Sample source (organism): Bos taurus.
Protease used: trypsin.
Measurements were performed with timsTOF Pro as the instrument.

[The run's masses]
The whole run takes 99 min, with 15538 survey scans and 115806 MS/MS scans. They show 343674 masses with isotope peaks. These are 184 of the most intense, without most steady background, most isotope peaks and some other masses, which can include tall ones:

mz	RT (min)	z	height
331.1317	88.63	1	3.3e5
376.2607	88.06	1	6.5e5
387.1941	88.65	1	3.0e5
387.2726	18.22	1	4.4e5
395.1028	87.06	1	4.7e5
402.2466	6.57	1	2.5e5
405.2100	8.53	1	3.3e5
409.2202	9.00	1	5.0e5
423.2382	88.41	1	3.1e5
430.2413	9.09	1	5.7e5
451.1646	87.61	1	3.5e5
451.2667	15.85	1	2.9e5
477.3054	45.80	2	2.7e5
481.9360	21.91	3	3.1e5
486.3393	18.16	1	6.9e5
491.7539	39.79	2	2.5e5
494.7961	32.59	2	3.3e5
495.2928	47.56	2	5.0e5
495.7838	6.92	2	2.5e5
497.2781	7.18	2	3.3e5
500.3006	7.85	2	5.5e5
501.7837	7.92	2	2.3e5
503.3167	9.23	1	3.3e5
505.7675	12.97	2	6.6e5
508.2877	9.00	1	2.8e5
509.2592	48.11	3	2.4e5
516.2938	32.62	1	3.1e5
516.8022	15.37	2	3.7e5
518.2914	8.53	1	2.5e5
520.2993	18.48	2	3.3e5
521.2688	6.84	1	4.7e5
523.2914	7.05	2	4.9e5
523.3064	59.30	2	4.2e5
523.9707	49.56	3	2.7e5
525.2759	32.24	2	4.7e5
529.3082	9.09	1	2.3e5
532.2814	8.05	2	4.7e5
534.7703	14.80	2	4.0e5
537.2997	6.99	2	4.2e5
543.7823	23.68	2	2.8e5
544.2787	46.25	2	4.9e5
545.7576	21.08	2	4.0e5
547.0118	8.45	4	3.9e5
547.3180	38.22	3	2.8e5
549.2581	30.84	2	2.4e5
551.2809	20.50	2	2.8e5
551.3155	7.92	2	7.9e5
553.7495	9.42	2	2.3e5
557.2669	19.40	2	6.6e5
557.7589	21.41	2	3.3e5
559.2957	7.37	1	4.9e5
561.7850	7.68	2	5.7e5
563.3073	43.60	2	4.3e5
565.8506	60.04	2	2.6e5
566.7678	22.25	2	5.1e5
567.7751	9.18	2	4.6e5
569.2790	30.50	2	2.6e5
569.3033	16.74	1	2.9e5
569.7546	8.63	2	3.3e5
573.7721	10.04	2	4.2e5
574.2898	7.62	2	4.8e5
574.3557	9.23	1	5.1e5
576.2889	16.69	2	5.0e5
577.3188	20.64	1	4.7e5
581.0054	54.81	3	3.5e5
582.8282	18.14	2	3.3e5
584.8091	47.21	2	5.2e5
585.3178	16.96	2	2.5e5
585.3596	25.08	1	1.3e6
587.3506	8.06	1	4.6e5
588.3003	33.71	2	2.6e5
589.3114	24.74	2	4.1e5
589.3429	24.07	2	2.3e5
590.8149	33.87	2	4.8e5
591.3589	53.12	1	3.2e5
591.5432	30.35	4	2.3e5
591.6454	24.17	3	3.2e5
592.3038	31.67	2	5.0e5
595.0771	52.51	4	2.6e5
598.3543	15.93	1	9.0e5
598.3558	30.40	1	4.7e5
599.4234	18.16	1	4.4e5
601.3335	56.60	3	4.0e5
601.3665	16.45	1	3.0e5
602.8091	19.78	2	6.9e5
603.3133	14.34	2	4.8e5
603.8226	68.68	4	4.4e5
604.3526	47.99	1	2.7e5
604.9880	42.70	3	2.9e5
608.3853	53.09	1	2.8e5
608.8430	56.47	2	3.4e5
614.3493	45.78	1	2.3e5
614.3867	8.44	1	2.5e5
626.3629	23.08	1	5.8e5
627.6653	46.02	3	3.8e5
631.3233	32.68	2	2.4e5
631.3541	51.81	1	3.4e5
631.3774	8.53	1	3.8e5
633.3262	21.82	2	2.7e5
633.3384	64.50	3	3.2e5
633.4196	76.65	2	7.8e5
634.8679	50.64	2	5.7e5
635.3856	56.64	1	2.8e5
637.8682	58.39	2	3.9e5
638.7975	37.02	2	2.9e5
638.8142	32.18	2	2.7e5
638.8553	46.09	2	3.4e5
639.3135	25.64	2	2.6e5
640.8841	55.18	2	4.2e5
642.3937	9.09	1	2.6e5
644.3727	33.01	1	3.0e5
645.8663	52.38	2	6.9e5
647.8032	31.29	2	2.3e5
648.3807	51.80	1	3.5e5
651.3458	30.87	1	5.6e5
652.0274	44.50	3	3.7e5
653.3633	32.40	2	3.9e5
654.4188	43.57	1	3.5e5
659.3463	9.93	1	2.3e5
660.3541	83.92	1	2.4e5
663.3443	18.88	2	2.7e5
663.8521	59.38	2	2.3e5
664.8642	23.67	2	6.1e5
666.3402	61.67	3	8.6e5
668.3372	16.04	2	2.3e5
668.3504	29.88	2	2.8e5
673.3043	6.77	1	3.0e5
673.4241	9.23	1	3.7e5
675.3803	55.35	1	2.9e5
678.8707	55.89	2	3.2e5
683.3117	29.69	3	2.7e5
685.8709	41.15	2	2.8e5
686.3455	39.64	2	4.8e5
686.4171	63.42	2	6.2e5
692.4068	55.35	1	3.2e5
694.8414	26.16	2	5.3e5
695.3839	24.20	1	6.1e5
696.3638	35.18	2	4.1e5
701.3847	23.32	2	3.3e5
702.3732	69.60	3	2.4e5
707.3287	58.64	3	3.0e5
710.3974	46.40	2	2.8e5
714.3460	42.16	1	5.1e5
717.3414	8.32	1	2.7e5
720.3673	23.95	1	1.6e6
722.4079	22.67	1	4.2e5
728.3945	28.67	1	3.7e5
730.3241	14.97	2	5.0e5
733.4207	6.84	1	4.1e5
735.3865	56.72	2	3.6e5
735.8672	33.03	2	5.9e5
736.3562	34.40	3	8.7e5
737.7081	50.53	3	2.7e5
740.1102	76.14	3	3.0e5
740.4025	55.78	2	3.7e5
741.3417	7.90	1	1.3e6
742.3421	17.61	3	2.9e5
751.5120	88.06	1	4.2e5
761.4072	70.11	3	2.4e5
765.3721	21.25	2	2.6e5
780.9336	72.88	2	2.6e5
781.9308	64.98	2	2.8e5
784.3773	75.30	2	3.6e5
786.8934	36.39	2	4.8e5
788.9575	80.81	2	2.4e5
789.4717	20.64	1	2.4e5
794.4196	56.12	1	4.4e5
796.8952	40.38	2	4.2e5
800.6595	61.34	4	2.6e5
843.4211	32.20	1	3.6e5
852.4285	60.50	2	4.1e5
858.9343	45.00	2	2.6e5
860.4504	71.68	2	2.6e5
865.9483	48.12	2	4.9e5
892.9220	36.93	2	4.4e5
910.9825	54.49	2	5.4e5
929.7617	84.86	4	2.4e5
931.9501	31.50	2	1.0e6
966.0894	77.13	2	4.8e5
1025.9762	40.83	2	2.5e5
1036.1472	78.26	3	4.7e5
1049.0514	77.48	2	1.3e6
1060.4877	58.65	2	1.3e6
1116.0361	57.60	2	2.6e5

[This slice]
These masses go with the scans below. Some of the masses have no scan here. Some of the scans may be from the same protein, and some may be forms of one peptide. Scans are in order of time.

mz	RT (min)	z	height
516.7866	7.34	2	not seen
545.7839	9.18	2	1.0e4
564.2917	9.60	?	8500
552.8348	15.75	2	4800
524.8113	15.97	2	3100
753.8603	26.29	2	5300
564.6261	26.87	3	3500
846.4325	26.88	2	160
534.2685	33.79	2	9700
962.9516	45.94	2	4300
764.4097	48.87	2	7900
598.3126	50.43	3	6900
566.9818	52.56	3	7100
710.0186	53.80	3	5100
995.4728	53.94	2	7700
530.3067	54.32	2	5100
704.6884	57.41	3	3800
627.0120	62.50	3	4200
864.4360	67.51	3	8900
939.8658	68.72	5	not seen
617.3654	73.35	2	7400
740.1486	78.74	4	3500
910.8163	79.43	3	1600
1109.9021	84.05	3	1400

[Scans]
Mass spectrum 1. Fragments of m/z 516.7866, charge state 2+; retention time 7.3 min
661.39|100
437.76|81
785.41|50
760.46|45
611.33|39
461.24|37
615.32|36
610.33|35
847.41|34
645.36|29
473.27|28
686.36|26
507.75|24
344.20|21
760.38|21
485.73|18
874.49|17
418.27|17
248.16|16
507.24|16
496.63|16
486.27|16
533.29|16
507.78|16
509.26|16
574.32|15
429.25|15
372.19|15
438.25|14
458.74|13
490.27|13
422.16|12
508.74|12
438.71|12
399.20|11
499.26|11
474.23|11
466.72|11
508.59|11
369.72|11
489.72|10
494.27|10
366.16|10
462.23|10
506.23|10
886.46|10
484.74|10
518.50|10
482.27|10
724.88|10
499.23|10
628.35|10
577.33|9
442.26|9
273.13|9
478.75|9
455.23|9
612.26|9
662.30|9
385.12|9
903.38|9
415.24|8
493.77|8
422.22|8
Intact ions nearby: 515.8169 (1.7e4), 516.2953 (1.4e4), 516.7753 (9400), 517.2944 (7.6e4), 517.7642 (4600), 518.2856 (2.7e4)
Candidate: unknown

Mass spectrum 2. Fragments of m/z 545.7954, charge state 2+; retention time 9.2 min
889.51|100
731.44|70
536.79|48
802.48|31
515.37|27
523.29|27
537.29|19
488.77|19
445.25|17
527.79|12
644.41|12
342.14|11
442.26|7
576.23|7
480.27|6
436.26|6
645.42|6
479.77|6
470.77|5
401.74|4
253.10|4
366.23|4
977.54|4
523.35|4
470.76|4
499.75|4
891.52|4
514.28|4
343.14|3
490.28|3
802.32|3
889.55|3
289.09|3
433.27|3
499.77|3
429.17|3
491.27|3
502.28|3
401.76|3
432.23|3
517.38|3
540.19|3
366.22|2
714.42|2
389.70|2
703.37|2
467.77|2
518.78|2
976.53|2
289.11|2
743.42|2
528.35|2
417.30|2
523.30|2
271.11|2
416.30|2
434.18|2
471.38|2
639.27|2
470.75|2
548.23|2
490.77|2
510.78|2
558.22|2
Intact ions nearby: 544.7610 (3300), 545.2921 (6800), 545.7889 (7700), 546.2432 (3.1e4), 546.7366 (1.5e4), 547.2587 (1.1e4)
Candidate: [Carbamidomethyl]-GSSASEVLKR
Assignment confidence: 0.80
Competing matches: other, 0.20
Protein: Solute carrier family 25 member 3 (SLC25A3, P12234), if the peptide is right
Assigned peaks: 416.30 [y(3)]; 515.37 [y(4)]; 644.41 [y(5)]; 731.44 [y(6)]; 802.48 [y(7)]; 401.74 [y(7)++]; 889.51 [y(8)]; 445.25 [y(8)++]; 488.77 [y(9)++]; 289.11 [b(3)]; 576.23 [b(6)]; 714.42 [y(6)-NH3]; 436.26 [y(8)-H2O++]; 479.77 [y(9)-H2O++]; 271.11 [b(3)-H2O]; 342.14 [b(4)-H2O]; 429.17 [b(5)-H2O]; 558.22 [b(6)-H2O]; 548.23 [a(6)]; 536.79 [precursor-H2O++]; 537.29 [precursor-NH3++]; 480.27 [y(9)-H2O++ isotope]

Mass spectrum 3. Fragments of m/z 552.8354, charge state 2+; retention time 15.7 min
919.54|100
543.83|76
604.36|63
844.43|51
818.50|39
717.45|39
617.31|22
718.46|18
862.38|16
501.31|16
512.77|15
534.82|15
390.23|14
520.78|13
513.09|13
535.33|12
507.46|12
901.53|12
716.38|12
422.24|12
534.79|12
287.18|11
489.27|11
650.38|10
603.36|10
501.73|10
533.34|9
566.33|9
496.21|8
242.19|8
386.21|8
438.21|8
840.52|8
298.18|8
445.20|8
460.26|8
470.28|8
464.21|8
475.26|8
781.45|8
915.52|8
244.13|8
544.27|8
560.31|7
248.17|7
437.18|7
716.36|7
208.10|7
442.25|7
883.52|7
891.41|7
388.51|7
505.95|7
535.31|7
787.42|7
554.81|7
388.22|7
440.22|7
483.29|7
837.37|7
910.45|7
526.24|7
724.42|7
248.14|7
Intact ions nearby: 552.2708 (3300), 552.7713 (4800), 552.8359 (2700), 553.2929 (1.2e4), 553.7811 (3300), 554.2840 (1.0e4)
Candidate: GKTTLTAAITK
Assignment confidence: 0.98
Protein: Elongation factor Tu, mitochondrial (TUFM, P49410)
Assigned peaks: 248.17 [y(2)]; 604.36 [y(6)]; 717.45 [y(7)]; 818.50 [y(8)]; 919.54 [y(9)]; 287.18 [b(3)]; 388.22 [b(4)]; 501.31 [b(5)]; 901.53 [y(9)-H2O]; 483.29 [b(5)-H2O]; 543.83 [precursor-H2O++]; 244.13 [TAA internal]

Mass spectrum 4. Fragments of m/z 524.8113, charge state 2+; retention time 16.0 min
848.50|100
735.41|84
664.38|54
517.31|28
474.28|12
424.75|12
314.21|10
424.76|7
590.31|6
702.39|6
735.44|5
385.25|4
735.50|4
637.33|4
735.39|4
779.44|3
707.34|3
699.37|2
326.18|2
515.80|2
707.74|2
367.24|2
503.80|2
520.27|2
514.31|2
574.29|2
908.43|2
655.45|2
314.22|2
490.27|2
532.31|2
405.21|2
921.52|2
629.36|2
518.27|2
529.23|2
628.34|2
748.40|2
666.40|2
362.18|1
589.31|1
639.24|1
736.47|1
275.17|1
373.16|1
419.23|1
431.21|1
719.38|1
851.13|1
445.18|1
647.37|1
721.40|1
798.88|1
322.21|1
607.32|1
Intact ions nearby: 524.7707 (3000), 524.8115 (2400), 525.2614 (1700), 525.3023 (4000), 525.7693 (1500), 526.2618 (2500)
Candidate: TVIAFGGQKK
Assignment confidence: 0.99
Protein: ATP binding cassette subfamily B member 1 (ABCB1, A0A3Q1MB23)
Assigned peaks: 517.31 [y(5)]; 664.38 [y(6)]; 735.41 [y(7)]; 848.50 [y(8)]; 424.75 [y(8)++]; 474.28 [y(9)++]; 314.21 [b(3)]; 385.25 [b(4)]; 532.31 [b(5)]; 367.24 [b(4)-H2O]; 514.31 [b(5)-H2O]; 628.34 [b(7)-H2O]

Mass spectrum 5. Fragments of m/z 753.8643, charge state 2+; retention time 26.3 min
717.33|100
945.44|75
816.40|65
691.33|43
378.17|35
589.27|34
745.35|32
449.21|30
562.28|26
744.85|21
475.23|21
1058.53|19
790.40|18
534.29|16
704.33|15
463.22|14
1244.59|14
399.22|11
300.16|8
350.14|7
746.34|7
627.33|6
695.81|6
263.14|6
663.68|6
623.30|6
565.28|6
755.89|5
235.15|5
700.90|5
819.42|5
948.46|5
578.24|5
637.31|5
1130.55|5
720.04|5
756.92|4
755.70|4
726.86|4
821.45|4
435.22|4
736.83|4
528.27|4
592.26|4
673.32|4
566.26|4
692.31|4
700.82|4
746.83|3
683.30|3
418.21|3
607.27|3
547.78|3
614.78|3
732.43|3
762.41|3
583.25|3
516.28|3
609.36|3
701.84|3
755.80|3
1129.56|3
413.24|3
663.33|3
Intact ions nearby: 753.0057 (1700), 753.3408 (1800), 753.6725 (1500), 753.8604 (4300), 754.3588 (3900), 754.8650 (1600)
Candidate: unidentified

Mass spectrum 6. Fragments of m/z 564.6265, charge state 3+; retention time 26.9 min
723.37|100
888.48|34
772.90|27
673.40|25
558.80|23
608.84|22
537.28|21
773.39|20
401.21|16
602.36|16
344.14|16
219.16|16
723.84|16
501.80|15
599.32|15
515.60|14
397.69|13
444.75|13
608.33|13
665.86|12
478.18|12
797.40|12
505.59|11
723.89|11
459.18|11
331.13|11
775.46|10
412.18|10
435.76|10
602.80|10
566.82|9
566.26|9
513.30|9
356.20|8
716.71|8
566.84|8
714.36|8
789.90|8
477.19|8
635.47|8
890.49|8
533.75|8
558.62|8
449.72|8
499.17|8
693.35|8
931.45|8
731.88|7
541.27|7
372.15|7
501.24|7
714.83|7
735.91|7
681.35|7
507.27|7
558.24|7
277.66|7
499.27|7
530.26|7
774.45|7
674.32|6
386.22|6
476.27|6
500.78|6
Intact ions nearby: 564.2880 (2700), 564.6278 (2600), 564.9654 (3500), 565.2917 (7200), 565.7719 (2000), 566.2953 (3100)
Candidate: FVDDVEVNTATTKPR
Assignment confidence: 0.99
Protein: Ig-like domain-containing protein (A0A3Q1M3L6)
Assigned peaks: 602.36 [y(5)]; 673.40 [y(6)]; 774.45 [y(7)]; 888.48 [y(8)]; 444.75 [y(8)++]; 558.80 [y(10)++]; 608.33 [y(11)++]; 665.86 [y(12)++]; 723.37 [y(13)++]; 772.90 [y(14)++]; 477.19 [b(4)]; 714.36 [y(13)-H2O++]; 558.62 [precursor-H2O+++]; 344.14 [DVE internal]

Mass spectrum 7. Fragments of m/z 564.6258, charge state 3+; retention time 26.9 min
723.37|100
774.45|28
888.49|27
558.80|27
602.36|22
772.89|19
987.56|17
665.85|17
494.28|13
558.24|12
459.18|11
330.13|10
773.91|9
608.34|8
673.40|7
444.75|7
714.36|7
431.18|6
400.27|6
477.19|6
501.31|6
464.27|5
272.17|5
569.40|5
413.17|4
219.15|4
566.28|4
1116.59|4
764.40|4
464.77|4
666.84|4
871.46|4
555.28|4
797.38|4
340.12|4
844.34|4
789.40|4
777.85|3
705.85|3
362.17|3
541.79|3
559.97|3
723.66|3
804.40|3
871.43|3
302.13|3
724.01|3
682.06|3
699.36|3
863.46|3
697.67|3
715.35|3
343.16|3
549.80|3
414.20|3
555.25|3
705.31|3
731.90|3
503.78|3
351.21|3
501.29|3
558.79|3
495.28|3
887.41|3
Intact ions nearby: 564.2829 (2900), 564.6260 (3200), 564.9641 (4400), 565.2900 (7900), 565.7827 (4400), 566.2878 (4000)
Same precursor as scan 6 and at about the same time. The peaks in common include that scan's y(7), y(8), y(8)++, y(10)++, y(11)++, y(12)++, y(13)++ and y(14)++.
Candidate: FVDDVEVNTATTKPR
Assignment confidence: 0.99
Protein: Ig-like domain-containing protein (A0A3Q1M3L6)
Assigned peaks: 272.17 [y(2)]; 400.27 [y(3)]; 501.31 [y(4)]; 602.36 [y(5)]; 673.40 [y(6)]; 774.45 [y(7)]; 888.49 [y(8)]; 444.75 [y(8)++]; 987.56 [y(9)]; 494.28 [y(9)++]; 1116.59 [y(10)]; 558.80 [y(10)++]; 608.34 [y(11)++]; 665.85 [y(12)++]; 723.37 [y(13)++]; 772.89 [y(14)++]; 362.17 [b(3)]; 477.19 [b(4)]; 705.31 [b(6)]; 871.46 [y(8)-NH3]; 549.80 [y(10)-H2O++]; 714.36 [y(13)-H2O++]; 764.40 [y(14)-NH3++]; 219.15 [a(2)]; 330.13 [VDD internal]; 343.16 [EVN internal]; 459.18 [DDVE internal]

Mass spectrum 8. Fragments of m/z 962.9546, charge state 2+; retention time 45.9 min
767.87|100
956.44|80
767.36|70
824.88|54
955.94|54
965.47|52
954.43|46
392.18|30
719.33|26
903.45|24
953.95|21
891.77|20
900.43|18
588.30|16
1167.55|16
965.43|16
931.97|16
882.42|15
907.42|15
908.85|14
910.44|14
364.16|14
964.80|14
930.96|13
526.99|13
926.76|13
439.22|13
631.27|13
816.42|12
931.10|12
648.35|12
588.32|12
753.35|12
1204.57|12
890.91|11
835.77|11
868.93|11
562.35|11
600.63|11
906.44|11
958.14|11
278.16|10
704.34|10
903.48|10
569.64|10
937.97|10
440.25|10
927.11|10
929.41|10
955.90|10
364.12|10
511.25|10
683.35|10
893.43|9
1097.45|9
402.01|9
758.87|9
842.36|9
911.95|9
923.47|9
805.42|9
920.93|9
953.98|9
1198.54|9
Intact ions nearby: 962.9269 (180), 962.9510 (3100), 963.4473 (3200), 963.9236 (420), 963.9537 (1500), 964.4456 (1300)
Candidate: LYDPTEGM[Oxidation]VSIDGQDIR
Assignment confidence: 0.90
Protein: ATP binding cassette subfamily B member 1 (ABCB1, A0A3Q1MB23)
Assigned peaks: 588.30 [y(5)]; 816.42 [y(7)]; 903.45 [y(8)]; 767.36 [y(14)++]; 824.88 [y(15)++]; 392.18 [b(3)]; 719.33 [b(6)]; 1204.57 [b(11)-H2O]; 953.95 [precursor-H2O++]; 954.43 [precursor-NH3++]; 767.87 [y(14)++ isotope]

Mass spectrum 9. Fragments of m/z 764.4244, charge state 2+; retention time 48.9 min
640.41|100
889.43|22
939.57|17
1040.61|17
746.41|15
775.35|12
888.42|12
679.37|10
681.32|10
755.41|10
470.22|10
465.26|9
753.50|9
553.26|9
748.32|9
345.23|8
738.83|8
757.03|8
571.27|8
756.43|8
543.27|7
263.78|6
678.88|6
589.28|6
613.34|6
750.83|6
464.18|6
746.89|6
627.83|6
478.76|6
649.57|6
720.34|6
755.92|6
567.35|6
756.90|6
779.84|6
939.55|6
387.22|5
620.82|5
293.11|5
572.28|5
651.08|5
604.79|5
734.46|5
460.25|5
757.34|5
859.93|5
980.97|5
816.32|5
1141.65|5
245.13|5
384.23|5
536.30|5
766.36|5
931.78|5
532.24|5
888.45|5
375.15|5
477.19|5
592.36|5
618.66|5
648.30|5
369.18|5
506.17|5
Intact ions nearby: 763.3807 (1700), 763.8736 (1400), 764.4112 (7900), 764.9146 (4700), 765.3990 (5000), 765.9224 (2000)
Candidate: GLESTTGEIPVVAVR
Assignment confidence: 0.99
Protein: Protein disulfide-isomerase A3 (PDIA3, P38657)
Assigned peaks: 345.23 [y(3)]; 640.41 [y(6)]; 753.50 [y(7)]; 939.57 [y(9)]; 1040.61 [y(10)]; 1141.65 [y(11)]; 679.37 [y(13)++]; 589.28 [b(6)]; 775.35 [b(8)]; 888.42 [b(9)]; 369.18 [b(4)-H2O]; 470.22 [b(5)-H2O]; 571.27 [b(6)-H2O]; 757.34 [b(8)-H2O]; 755.41 [precursor-H2O++]; 755.92 [precursor-NH3++]; 756.43 [precursor-NH3++ isotope]

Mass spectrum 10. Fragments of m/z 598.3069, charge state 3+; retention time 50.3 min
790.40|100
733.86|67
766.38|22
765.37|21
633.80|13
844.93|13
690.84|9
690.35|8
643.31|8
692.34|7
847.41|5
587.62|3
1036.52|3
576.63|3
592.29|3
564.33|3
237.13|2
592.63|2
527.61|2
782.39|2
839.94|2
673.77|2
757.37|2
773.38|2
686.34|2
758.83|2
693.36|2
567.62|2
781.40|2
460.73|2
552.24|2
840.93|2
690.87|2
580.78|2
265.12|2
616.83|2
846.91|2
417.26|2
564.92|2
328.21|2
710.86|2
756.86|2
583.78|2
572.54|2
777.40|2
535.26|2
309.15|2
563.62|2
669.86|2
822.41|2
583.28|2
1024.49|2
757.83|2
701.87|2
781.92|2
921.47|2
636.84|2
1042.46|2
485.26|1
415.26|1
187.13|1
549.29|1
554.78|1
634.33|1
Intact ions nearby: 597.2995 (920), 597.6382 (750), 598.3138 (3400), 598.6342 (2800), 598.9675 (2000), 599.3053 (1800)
Candidate: NVISLTEDVEEFRNK
Assignment confidence: 0.99
Protein: Integrin beta (ITGB4, E1B864)
Assigned peaks: 417.26 [y(3)]; 564.33 [y(4)]; 693.36 [y(5)]; 822.41 [y(6)]; 921.47 [y(7)]; 1036.52 [y(8)]; 583.28 [y(9)++]; 633.80 [y(10)++]; 690.35 [y(11)++]; 733.86 [y(12)++]; 790.40 [y(13)++]; 839.94 [y(14)++]; 781.40 [y(13)-H2O++]; 592.63 [precursor-NH3+++]; 415.26 [ISLT internal]; 583.78 [y(9)++ isotope]

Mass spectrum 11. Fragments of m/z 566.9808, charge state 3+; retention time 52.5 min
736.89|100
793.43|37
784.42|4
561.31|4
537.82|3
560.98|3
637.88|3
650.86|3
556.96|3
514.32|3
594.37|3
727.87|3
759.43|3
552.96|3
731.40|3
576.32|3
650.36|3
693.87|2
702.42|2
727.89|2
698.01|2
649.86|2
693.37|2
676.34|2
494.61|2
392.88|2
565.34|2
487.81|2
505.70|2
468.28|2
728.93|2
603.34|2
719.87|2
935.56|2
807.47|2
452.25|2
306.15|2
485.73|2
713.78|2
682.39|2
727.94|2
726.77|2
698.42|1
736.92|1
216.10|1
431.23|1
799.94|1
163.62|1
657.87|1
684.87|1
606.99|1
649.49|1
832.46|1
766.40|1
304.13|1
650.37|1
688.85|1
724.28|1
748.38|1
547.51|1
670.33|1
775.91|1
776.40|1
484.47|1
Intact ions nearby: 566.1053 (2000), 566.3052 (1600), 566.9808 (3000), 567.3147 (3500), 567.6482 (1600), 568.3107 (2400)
Candidate: ILSSFTDKELLAYAK
Assignment confidence: 0.99
Protein: ATP binding cassette subfamily B member 1 (ABCB1, A0A3Q1MB23)
Assigned peaks: 452.25 [y(4)]; 565.34 [y(5)]; 807.47 [y(7)]; 935.56 [y(8)]; 468.28 [y(8)++]; 576.32 [y(10)++]; 649.86 [y(11)++]; 693.37 [y(12)++]; 736.89 [y(13)++]; 793.43 [y(14)++]; 684.87 [y(12)-NH3++]; 727.89 [y(13)-H2O++]; 784.42 [y(14)-H2O++]; 650.86 [b(12)-H2O++]; 560.98 [precursor-H2O+++]; 561.31 [precursor-NH3+++]; 650.36 [y(11)++ isotope]; 693.87 [y(12)++ isotope]

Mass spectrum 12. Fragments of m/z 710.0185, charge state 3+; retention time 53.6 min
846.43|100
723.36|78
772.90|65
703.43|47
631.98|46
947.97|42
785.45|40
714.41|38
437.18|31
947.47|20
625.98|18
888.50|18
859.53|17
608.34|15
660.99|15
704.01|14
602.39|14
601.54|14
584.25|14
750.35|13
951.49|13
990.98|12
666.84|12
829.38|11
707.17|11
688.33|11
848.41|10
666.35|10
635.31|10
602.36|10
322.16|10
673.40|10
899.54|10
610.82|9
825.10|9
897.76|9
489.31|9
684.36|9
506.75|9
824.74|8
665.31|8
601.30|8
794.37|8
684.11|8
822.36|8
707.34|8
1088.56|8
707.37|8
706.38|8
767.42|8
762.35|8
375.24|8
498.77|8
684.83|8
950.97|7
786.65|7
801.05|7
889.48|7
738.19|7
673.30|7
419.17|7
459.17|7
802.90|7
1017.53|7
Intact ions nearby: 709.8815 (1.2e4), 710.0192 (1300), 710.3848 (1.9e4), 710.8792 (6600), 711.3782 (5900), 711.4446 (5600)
Relative to scan 6, the neutral mass is about 436.18 Da heavier. Recurring here: scan 6's y(5), y(6), y(8), y(11)++, y(13)++ and y(14)++.
Candidate: FSW[Oxidation]FVDDVEVNTATTKPR
Assignment confidence: 0.90
Protein: Ig-like domain-containing protein (A0A3Q1M3L6)
Assigned peaks: 602.36 [y(5)]; 673.40 [y(6)]; 888.50 [y(8)]; 608.34 [y(11)++]; 723.36 [y(13)++]; 772.90 [y(14)++]; 846.43 [y(15)++]; 947.47 [y(16)++]; 631.98 [y(16)+++]; 990.98 [y(17)++]; 660.99 [y(17)+++]; 437.18 [b(3)]; 584.25 [b(4)]; 419.17 [b(3)-H2O]; 665.31 [b(5)-H2O]; 704.01 [precursor-H2O+++]; 459.17 [DDVE internal]; 947.97 [y(16)++ isotope]

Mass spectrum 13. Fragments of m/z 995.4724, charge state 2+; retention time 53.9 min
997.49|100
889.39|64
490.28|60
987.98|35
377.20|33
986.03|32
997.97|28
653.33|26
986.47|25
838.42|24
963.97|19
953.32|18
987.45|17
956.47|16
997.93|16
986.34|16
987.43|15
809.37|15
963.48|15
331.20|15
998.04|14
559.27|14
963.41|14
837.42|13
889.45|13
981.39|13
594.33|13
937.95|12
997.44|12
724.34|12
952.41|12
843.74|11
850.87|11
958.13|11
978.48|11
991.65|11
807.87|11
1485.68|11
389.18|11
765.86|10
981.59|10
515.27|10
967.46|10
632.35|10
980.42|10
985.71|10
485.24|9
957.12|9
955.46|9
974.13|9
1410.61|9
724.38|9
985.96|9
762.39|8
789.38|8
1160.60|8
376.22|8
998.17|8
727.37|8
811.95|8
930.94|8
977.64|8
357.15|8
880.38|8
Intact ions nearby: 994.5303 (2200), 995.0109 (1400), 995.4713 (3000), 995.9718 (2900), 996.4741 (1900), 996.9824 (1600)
Candidate: VLYSNM[Oxidation]LGEENAYLW[Oxidation]R
Assignment confidence: 0.75
Competing matches: other, 0.25
Protein: Solute carrier family 25 member 3 (SLC25A3, P12234), if the peptide is right
Assigned peaks: 377.20 [y(2)]; 490.28 [y(3)]; 653.33 [y(4)]; 724.38 [y(5)]; 838.42 [y(6)]; 967.46 [y(7)]; 807.87 [y(13)++]; 889.39 [y(14)++]; 376.22 [b(3)]; 724.34 [b(6)]; 837.42 [b(7)]; 880.38 [y(14)-H2O++]; 963.48 [precursor-CH4SO++]; 986.47 [precursor-H2O++]

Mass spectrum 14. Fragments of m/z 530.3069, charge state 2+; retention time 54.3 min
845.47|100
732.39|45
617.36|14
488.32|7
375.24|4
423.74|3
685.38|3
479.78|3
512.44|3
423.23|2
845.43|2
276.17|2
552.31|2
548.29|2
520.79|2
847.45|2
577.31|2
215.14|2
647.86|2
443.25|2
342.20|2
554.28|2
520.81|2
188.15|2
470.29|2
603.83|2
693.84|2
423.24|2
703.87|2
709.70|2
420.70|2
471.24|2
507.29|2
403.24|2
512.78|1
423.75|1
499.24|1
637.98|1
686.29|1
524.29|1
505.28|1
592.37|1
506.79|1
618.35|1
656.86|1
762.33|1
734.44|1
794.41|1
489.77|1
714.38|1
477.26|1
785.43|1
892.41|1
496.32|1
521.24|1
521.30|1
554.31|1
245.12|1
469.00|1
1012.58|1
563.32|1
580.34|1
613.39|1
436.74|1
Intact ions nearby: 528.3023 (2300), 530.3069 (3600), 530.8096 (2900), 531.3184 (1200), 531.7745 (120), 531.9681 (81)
Candidate: TILDELVTR
Assignment confidence: 0.98
Protein: UDP-glucuronosyltransferase (UGT2B10, F1MFF6)
Assigned peaks: 276.17 [y(2)]; 375.24 [y(3)]; 488.32 [y(4)]; 617.36 [y(5)]; 732.39 [y(6)]; 845.47 [y(7)]; 423.24 [y(7)++]; 479.78 [y(8)++]; 215.14 [b(2)]; 443.25 [b(4)]; 685.38 [b(6)]; 714.38 [y(6)-H2O]; 554.28 [b(5)-H2O]; 521.30 [precursor-H2O++]; 342.20 [ILD internal]; 471.24 [ILDE internal]

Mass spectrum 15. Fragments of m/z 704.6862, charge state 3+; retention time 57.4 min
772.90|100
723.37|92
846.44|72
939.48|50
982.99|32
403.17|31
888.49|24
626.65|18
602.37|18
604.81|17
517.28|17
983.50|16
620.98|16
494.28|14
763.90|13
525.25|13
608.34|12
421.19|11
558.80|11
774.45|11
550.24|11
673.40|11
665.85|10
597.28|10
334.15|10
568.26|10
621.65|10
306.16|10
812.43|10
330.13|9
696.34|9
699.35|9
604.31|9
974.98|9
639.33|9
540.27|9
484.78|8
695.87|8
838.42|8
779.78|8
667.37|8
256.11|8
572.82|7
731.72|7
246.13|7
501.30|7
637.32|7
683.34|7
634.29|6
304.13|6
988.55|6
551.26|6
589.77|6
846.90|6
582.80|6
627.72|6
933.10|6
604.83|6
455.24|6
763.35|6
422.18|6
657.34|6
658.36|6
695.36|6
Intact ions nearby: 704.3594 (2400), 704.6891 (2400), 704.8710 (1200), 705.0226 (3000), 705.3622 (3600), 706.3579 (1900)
Relative to scan 12, the neutral mass is about 16.00 Da lighter. Shared peaks include scan 12's y(5), y(6), y(8), y(11)++, y(13)++, y(14)++ and y(15)++. Moved by the same mass, divided by the ion's charge: that scan's b(3) to 421.19, b(4) to 568.26, y(16)++ to 939.48, y(16)+++ to 626.65, y(17)++ to 982.99.
Candidate: FSWFVDDVEVNTATTKPR
Assignment confidence: 0.99
Protein: Ig-like domain-containing protein (A0A3Q1M3L6)
Assigned peaks: 602.37 [y(5)]; 673.40 [y(6)]; 774.45 [y(7)]; 888.49 [y(8)]; 494.28 [y(9)++]; 558.80 [y(10)++]; 608.34 [y(11)++]; 665.85 [y(12)++]; 723.37 [y(13)++]; 772.90 [y(14)++]; 846.44 [y(15)++]; 939.48 [y(16)++]; 626.65 [y(16)+++]; 982.99 [y(17)++]; 421.19 [b(3)]; 568.26 [b(4)]; 657.34 [y(12)-NH3++]; 763.90 [y(14)-H2O++]; 403.17 [b(3)-H2O]; 550.24 [b(4)-H2O]; 306.16 [WF-CO internal]; 330.13 [VDD internal]; 334.15 [WF internal]

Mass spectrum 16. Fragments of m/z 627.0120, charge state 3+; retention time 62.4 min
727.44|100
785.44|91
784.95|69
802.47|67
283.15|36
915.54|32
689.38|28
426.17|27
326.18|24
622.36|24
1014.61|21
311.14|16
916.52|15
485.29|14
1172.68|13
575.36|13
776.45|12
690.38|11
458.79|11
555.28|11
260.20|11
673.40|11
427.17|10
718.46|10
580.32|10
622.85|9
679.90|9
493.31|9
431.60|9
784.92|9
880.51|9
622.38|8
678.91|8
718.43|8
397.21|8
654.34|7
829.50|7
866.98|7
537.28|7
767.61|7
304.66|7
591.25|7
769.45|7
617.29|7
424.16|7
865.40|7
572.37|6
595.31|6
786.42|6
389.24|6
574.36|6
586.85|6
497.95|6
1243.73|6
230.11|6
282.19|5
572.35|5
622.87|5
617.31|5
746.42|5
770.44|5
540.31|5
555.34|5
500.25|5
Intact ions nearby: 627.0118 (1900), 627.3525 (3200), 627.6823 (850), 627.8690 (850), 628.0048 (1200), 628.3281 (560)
Candidate: FYDPLAGTVLIDGKEIK
Assignment confidence: 0.99
Protein: ATP binding cassette subfamily B member 1 (ABCB1, A0A3Q1MB23)
Assigned peaks: 260.20 [y(2)]; 389.24 [y(3)]; 574.36 [y(5)]; 689.38 [y(6)]; 802.47 [y(7)]; 915.54 [y(8)]; 1014.61 [y(9)]; 1172.68 [y(11)]; 586.85 [y(11)++]; 1243.73 [y(12)]; 622.36 [y(12)++]; 678.91 [y(13)++]; 727.44 [y(14)++]; 485.29 [y(14)+++]; 784.95 [y(15)++]; 311.14 [b(2)]; 426.17 [b(3)]; 865.40 [b(8)]; 866.98 [b(16)++]; 785.44 [y(7)-NH3]; 718.43 [y(14)-H2O++]; 776.45 [y(15)-NH3++]; 283.15 [a(2)]; 230.11 [AGT internal]; 397.21 [DPLA internal]

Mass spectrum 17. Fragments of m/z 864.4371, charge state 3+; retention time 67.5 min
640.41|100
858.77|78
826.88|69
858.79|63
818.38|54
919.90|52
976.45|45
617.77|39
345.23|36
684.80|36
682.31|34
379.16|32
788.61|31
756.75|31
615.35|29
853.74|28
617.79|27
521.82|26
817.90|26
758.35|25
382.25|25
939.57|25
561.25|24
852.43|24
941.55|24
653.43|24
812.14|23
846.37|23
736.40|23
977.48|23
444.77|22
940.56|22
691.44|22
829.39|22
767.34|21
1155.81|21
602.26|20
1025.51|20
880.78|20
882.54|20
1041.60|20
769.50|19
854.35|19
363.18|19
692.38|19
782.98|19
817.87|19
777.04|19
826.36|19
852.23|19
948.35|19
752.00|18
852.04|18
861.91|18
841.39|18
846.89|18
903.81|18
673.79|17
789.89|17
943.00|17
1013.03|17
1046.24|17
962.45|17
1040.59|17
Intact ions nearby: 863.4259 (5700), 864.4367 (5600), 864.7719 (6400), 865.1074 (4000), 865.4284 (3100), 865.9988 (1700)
Relative to scan 9, the neutral mass is about 1063.46 Da heavier. Shared peaks include that scan's y(3), y(6), y(9) and y(10).
Candidate: TFSHELSDFGLESTTGEIPVVAVR
Assignment confidence: 0.90
Protein: Protein disulfide-isomerase A3 (PDIA3, P38657)
Assigned peaks: 345.23 [y(3)]; 640.41 [y(6)]; 882.54 [y(8)]; 939.57 [y(9)]; 1040.59 [y(10)]; 602.26 [b(5)]; 561.25 [b(10)++]; 617.79 [b(11)++]; 682.31 [b(12)++]; 826.88 [b(15)++]; 919.90 [b(17)++]; 976.45 [b(18)++]; 767.34 [b(14)-H2O++]; 817.87 [b(15)-H2O++]; 846.37 [b(16)-H2O++]; 858.77 [precursor-NH3+++]; 1041.60 [y(10) isotope]

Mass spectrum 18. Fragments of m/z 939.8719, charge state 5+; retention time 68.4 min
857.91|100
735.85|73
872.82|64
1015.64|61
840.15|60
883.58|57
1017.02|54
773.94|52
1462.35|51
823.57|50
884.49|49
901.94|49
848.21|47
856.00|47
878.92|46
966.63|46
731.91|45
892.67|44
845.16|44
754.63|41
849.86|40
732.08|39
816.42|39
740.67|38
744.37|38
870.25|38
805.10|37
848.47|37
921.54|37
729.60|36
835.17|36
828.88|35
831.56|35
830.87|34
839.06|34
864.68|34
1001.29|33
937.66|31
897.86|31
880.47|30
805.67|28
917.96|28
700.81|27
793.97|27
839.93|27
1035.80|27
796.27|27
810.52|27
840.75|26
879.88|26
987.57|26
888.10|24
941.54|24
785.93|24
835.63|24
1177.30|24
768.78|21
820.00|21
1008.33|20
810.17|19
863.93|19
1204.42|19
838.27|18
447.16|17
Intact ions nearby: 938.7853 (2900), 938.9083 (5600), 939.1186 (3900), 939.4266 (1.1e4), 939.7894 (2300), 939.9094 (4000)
Candidate: unidentified

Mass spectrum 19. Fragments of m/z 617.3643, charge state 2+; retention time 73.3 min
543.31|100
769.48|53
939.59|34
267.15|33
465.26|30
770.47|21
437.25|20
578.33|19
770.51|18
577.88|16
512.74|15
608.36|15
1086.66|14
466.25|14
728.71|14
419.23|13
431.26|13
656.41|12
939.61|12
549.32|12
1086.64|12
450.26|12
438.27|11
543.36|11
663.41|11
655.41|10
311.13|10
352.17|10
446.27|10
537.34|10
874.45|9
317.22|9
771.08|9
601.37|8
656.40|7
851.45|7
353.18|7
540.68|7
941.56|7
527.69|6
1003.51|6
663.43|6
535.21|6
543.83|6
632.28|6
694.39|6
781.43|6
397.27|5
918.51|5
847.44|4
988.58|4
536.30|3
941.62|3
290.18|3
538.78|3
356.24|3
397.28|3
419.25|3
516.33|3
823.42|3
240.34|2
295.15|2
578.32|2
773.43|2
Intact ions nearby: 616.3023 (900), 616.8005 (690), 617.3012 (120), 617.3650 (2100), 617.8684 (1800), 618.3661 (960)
Candidate: FFLIGIPGLEK
Assignment confidence: 0.95
Protein: Olfactory receptor family 51 subfamily A member 3 (OR51A3, A0AAA9TBV2)
Assigned peaks: 446.27 [y(4)]; 543.31 [y(5)]; 656.40 [y(6)]; 939.59 [y(9)]; 1086.66 [y(10)]; 543.83 [y(10)++]; 578.33 [b(5)]; 770.47 [b(7)-H2O]; 267.15 [a(2)]; 608.36 [precursor-H2O++]; 397.28 [LIGI internal]; 431.26 [FLIG internal]

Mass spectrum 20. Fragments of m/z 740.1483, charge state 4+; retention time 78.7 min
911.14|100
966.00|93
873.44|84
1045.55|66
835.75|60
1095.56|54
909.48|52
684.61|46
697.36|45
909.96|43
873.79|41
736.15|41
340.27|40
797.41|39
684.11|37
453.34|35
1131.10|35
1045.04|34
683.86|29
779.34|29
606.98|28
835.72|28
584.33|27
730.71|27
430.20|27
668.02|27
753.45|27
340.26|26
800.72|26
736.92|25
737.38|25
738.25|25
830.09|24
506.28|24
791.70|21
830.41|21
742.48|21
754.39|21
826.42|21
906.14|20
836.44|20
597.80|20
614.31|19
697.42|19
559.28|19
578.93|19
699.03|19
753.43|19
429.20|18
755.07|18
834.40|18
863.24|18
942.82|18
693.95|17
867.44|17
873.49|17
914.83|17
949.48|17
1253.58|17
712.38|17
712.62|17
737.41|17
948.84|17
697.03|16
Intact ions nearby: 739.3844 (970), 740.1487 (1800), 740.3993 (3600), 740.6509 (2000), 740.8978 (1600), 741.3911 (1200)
Candidate: ILLLDEATSALDTESEKVVQEALDKAR
Assignment confidence: 0.90
Protein: ATP binding cassette subfamily B member 1 (ABCB1, A0A3Q1MB23)
Assigned peaks: 736.92 [y(13)++]; 909.48 [y(16)++]; 966.00 [y(17)++]; 668.02 [y(18)+++]; 1045.04 [y(19)++]; 697.03 [y(19)+++]; 1095.56 [y(20)++]; 730.71 [y(20)+++]; 1131.10 [y(21)++]; 754.39 [y(21)+++]; 797.41 [y(22)+++]; 835.75 [y(23)+++]; 873.44 [y(24)+++]; 911.14 [y(25)+++]; 948.84 [y(26)+++]; 340.26 [b(3)]; 453.34 [b(4)]; 697.42 [b(6)]; 506.28 [y(9)-H2O++]; 429.20 [LDEA internal]

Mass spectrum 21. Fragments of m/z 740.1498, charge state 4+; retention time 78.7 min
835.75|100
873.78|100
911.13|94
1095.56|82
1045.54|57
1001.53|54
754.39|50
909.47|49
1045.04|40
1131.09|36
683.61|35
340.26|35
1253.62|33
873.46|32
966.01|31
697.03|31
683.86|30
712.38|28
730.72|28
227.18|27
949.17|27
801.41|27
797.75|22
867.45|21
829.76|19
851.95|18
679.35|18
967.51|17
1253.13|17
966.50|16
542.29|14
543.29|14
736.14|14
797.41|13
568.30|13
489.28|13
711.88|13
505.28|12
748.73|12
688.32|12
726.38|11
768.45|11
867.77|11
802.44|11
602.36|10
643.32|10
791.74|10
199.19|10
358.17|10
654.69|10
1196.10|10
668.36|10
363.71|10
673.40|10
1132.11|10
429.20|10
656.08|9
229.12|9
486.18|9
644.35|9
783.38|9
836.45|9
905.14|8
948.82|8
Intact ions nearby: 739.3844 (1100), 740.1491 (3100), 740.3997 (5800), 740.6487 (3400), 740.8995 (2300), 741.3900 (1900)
Same precursor as scan 20 and at about the same time. The peaks in common include scan 20's y(20)+++, y(21)++, y(21)+++, y(22)+++, y(23)+++, y(24)+++, y(25)+++ and y(26)+++.
Candidate: ILLLDEATSALDTESEKVVQEALDKAR
Assignment confidence: 0.99
Protein: ATP binding cassette subfamily B member 1 (ABCB1, A0A3Q1MB23)
Assigned peaks: 489.28 [y(4)]; 602.36 [y(5)]; 673.40 [y(6)]; 802.44 [y(7)]; 851.95 [y(15)++]; 568.30 [y(15)+++]; 909.47 [y(16)++]; 966.01 [y(17)++]; 644.35 [y(17)+++]; 1001.53 [y(18)++]; 1045.04 [y(19)++]; 697.03 [y(19)+++]; 1095.56 [y(20)++]; 730.72 [y(20)+++]; 1131.09 [y(21)++]; 754.39 [y(21)+++]; 797.41 [y(22)+++]; 1253.13 [y(23)++]; 835.75 [y(23)+++]; 873.46 [y(24)+++]; 911.13 [y(25)+++]; 683.61 [y(25)++++]; 948.82 [y(26)+++]; 711.88 [y(26)++++]; 227.18 [b(2)]; 340.26 [b(3)]; 768.45 [b(7)]; 429.20 [LDEA internal]; 683.86 [y(25)++++ isotope]; 797.75 [y(22)+++ isotope]; 1045.54 [y(19)++ isotope]; 1253.62 [y(23)++ isotope]

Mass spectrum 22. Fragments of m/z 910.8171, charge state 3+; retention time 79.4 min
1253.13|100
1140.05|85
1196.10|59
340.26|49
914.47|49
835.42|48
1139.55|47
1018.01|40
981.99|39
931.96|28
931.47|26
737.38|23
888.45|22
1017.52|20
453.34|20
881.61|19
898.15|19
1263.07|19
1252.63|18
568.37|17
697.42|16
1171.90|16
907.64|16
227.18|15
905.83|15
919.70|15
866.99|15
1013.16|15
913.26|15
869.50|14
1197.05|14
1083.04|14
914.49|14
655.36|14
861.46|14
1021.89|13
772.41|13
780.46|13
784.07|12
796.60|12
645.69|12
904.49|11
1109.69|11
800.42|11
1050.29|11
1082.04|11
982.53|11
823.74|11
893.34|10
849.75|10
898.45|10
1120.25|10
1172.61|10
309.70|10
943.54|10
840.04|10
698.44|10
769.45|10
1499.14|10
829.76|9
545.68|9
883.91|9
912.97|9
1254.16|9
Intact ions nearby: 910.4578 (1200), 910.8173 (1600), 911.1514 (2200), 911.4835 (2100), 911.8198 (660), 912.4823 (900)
Compared with scan 20, this peptide measures about 227.13 Da lighter. Shared peaks include scan 20's b(3), b(4) and b(6). Shifted by that mass, divided by the ion's charge: that scan's y(19)++ to 931.47 (y(17)++ here), y(20)++ to 981.99 (y(18)++ here), y(21)++ to 1017.52 (y(19)++ here), y(25)+++ to 835.42 (y(23)+++ here).
Candidate: ILLLDEATSALDTESEKVVQEALDK
Assignment confidence: 0.90
Protein: ATP binding cassette subfamily B member 1 (ABCB1, A0A3Q1MB23)
Assigned peaks: 931.47 [y(17)++]; 981.99 [y(18)++]; 1017.52 [y(19)++]; 1082.04 [y(20)++]; 1139.55 [y(21)++]; 1196.10 [y(22)++]; 1252.63 [y(23)++]; 835.42 [y(23)+++]; 227.18 [b(2)]; 340.26 [b(3)]; 453.34 [b(4)]; 568.37 [b(5)]; 697.42 [b(6)]; 869.50 [b(8)]; 1018.01 [y(19)++ isotope]; 1140.05 [y(21)++ isotope]

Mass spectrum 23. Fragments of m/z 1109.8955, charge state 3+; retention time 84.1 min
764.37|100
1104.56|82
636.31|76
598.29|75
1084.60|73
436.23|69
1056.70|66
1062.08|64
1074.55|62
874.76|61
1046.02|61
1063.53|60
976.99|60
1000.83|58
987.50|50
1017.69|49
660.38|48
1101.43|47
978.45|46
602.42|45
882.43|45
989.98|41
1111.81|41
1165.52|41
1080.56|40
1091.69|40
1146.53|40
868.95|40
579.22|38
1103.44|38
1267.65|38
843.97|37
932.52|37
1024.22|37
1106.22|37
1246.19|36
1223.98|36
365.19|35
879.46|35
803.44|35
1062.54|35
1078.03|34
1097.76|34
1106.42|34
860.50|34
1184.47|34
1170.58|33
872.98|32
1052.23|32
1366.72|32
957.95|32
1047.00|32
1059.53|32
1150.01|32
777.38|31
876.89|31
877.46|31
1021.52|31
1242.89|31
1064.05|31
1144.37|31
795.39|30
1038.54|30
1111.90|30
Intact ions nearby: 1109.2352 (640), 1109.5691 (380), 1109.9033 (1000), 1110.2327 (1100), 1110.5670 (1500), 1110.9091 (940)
Candidate: LSSYFPVSSLGVLQEDSSNIVDLLQEAFNR
Assignment confidence: 0.60
Competing matches: other, 0.40
Protein: Integrin beta (ITGB4, E1B864), if the peptide is right
Assigned peaks: 436.23 [y(3)]; 636.31 [y(5)]; 764.37 [y(6)]; 877.46 [y(7)]; 1046.02 [y(18)++]; 1267.65 [y(23)++]; 598.29 [b(5)]

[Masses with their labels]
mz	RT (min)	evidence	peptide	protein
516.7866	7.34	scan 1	unknown	-
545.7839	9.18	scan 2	[Carbamidomethyl]-GSSASEVLKR (uncertain)	SLC25A3, if the peptide is right
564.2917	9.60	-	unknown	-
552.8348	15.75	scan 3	GKTTLTAAITK	TUFM
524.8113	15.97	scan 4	TVIAFGGQKK	ABCB1
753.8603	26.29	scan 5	unknown	-
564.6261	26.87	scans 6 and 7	FVDDVEVNTATTKPR	Ig-like domain-containing protein (A0A3Q1M3L6)
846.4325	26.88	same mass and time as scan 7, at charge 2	FVDDVEVNTATTKPR	Ig-like domain-containing protein (A0A3Q1M3L6)
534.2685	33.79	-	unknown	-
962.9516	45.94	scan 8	LYDPTEGM[Oxidation]VSIDGQDIR	ABCB1
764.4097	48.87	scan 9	GLESTTGEIPVVAVR	PDIA3
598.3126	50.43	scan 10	NVISLTEDVEEFRNK	ITGB4
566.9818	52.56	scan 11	ILSSFTDKELLAYAK	ABCB1
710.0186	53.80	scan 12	FSW[Oxidation]FVDDVEVNTATTKPR	Ig-like domain-containing protein (A0A3Q1M3L6)
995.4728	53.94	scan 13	VLYSNM[Oxidation]LGEENAYLW[Oxidation]R (uncertain)	SLC25A3, if the peptide is right
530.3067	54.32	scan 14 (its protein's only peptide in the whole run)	TILDELVTR	UGT2B10 (rests on one peptide)
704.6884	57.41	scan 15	FSWFVDDVEVNTATTKPR	Ig-like domain-containing protein (A0A3Q1M3L6)
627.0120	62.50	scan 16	FYDPLAGTVLIDGKEIK	ABCB1
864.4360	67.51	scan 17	TFSHELSDFGLESTTGEIPVVAVR	PDIA3
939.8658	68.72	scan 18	unknown	-
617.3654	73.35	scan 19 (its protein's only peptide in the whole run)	FFLIGIPGLEK	OR51A3 (rests on one peptide)
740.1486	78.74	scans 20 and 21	ILLLDEATSALDTESEKVVQEALDKAR	ABCB1
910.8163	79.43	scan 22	ILLLDEATSALDTESEKVVQEALDK	ABCB1
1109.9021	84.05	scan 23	LSSYFPVSSLGVLQEDSSNIVDLLQEAFNR (uncertain)	ITGB4, if the peptide is right

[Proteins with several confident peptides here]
- Scans 4, 8, 11, 16, 20, 21 and 22: 6 peptides of ATP binding cassette subfamily B member 1 (ABCB1, A0A3Q1MB23). These scans cover residues 243-257, 271-280, 451-467, 1068-1084 and 1178-1204 of its 1267 residues.
- Scans 6, 7, 12 and 15: 2 peptides of Ig-like domain-containing protein (A0A3Q1M3L6). These scans cover residues 181-198 of its 425 residues.
- Scans 9 and 17: 2 peptides of Protein disulfide-isomerase A3 (PDIA3, P38657). These scans cover residues 306-329 of its 505 residues.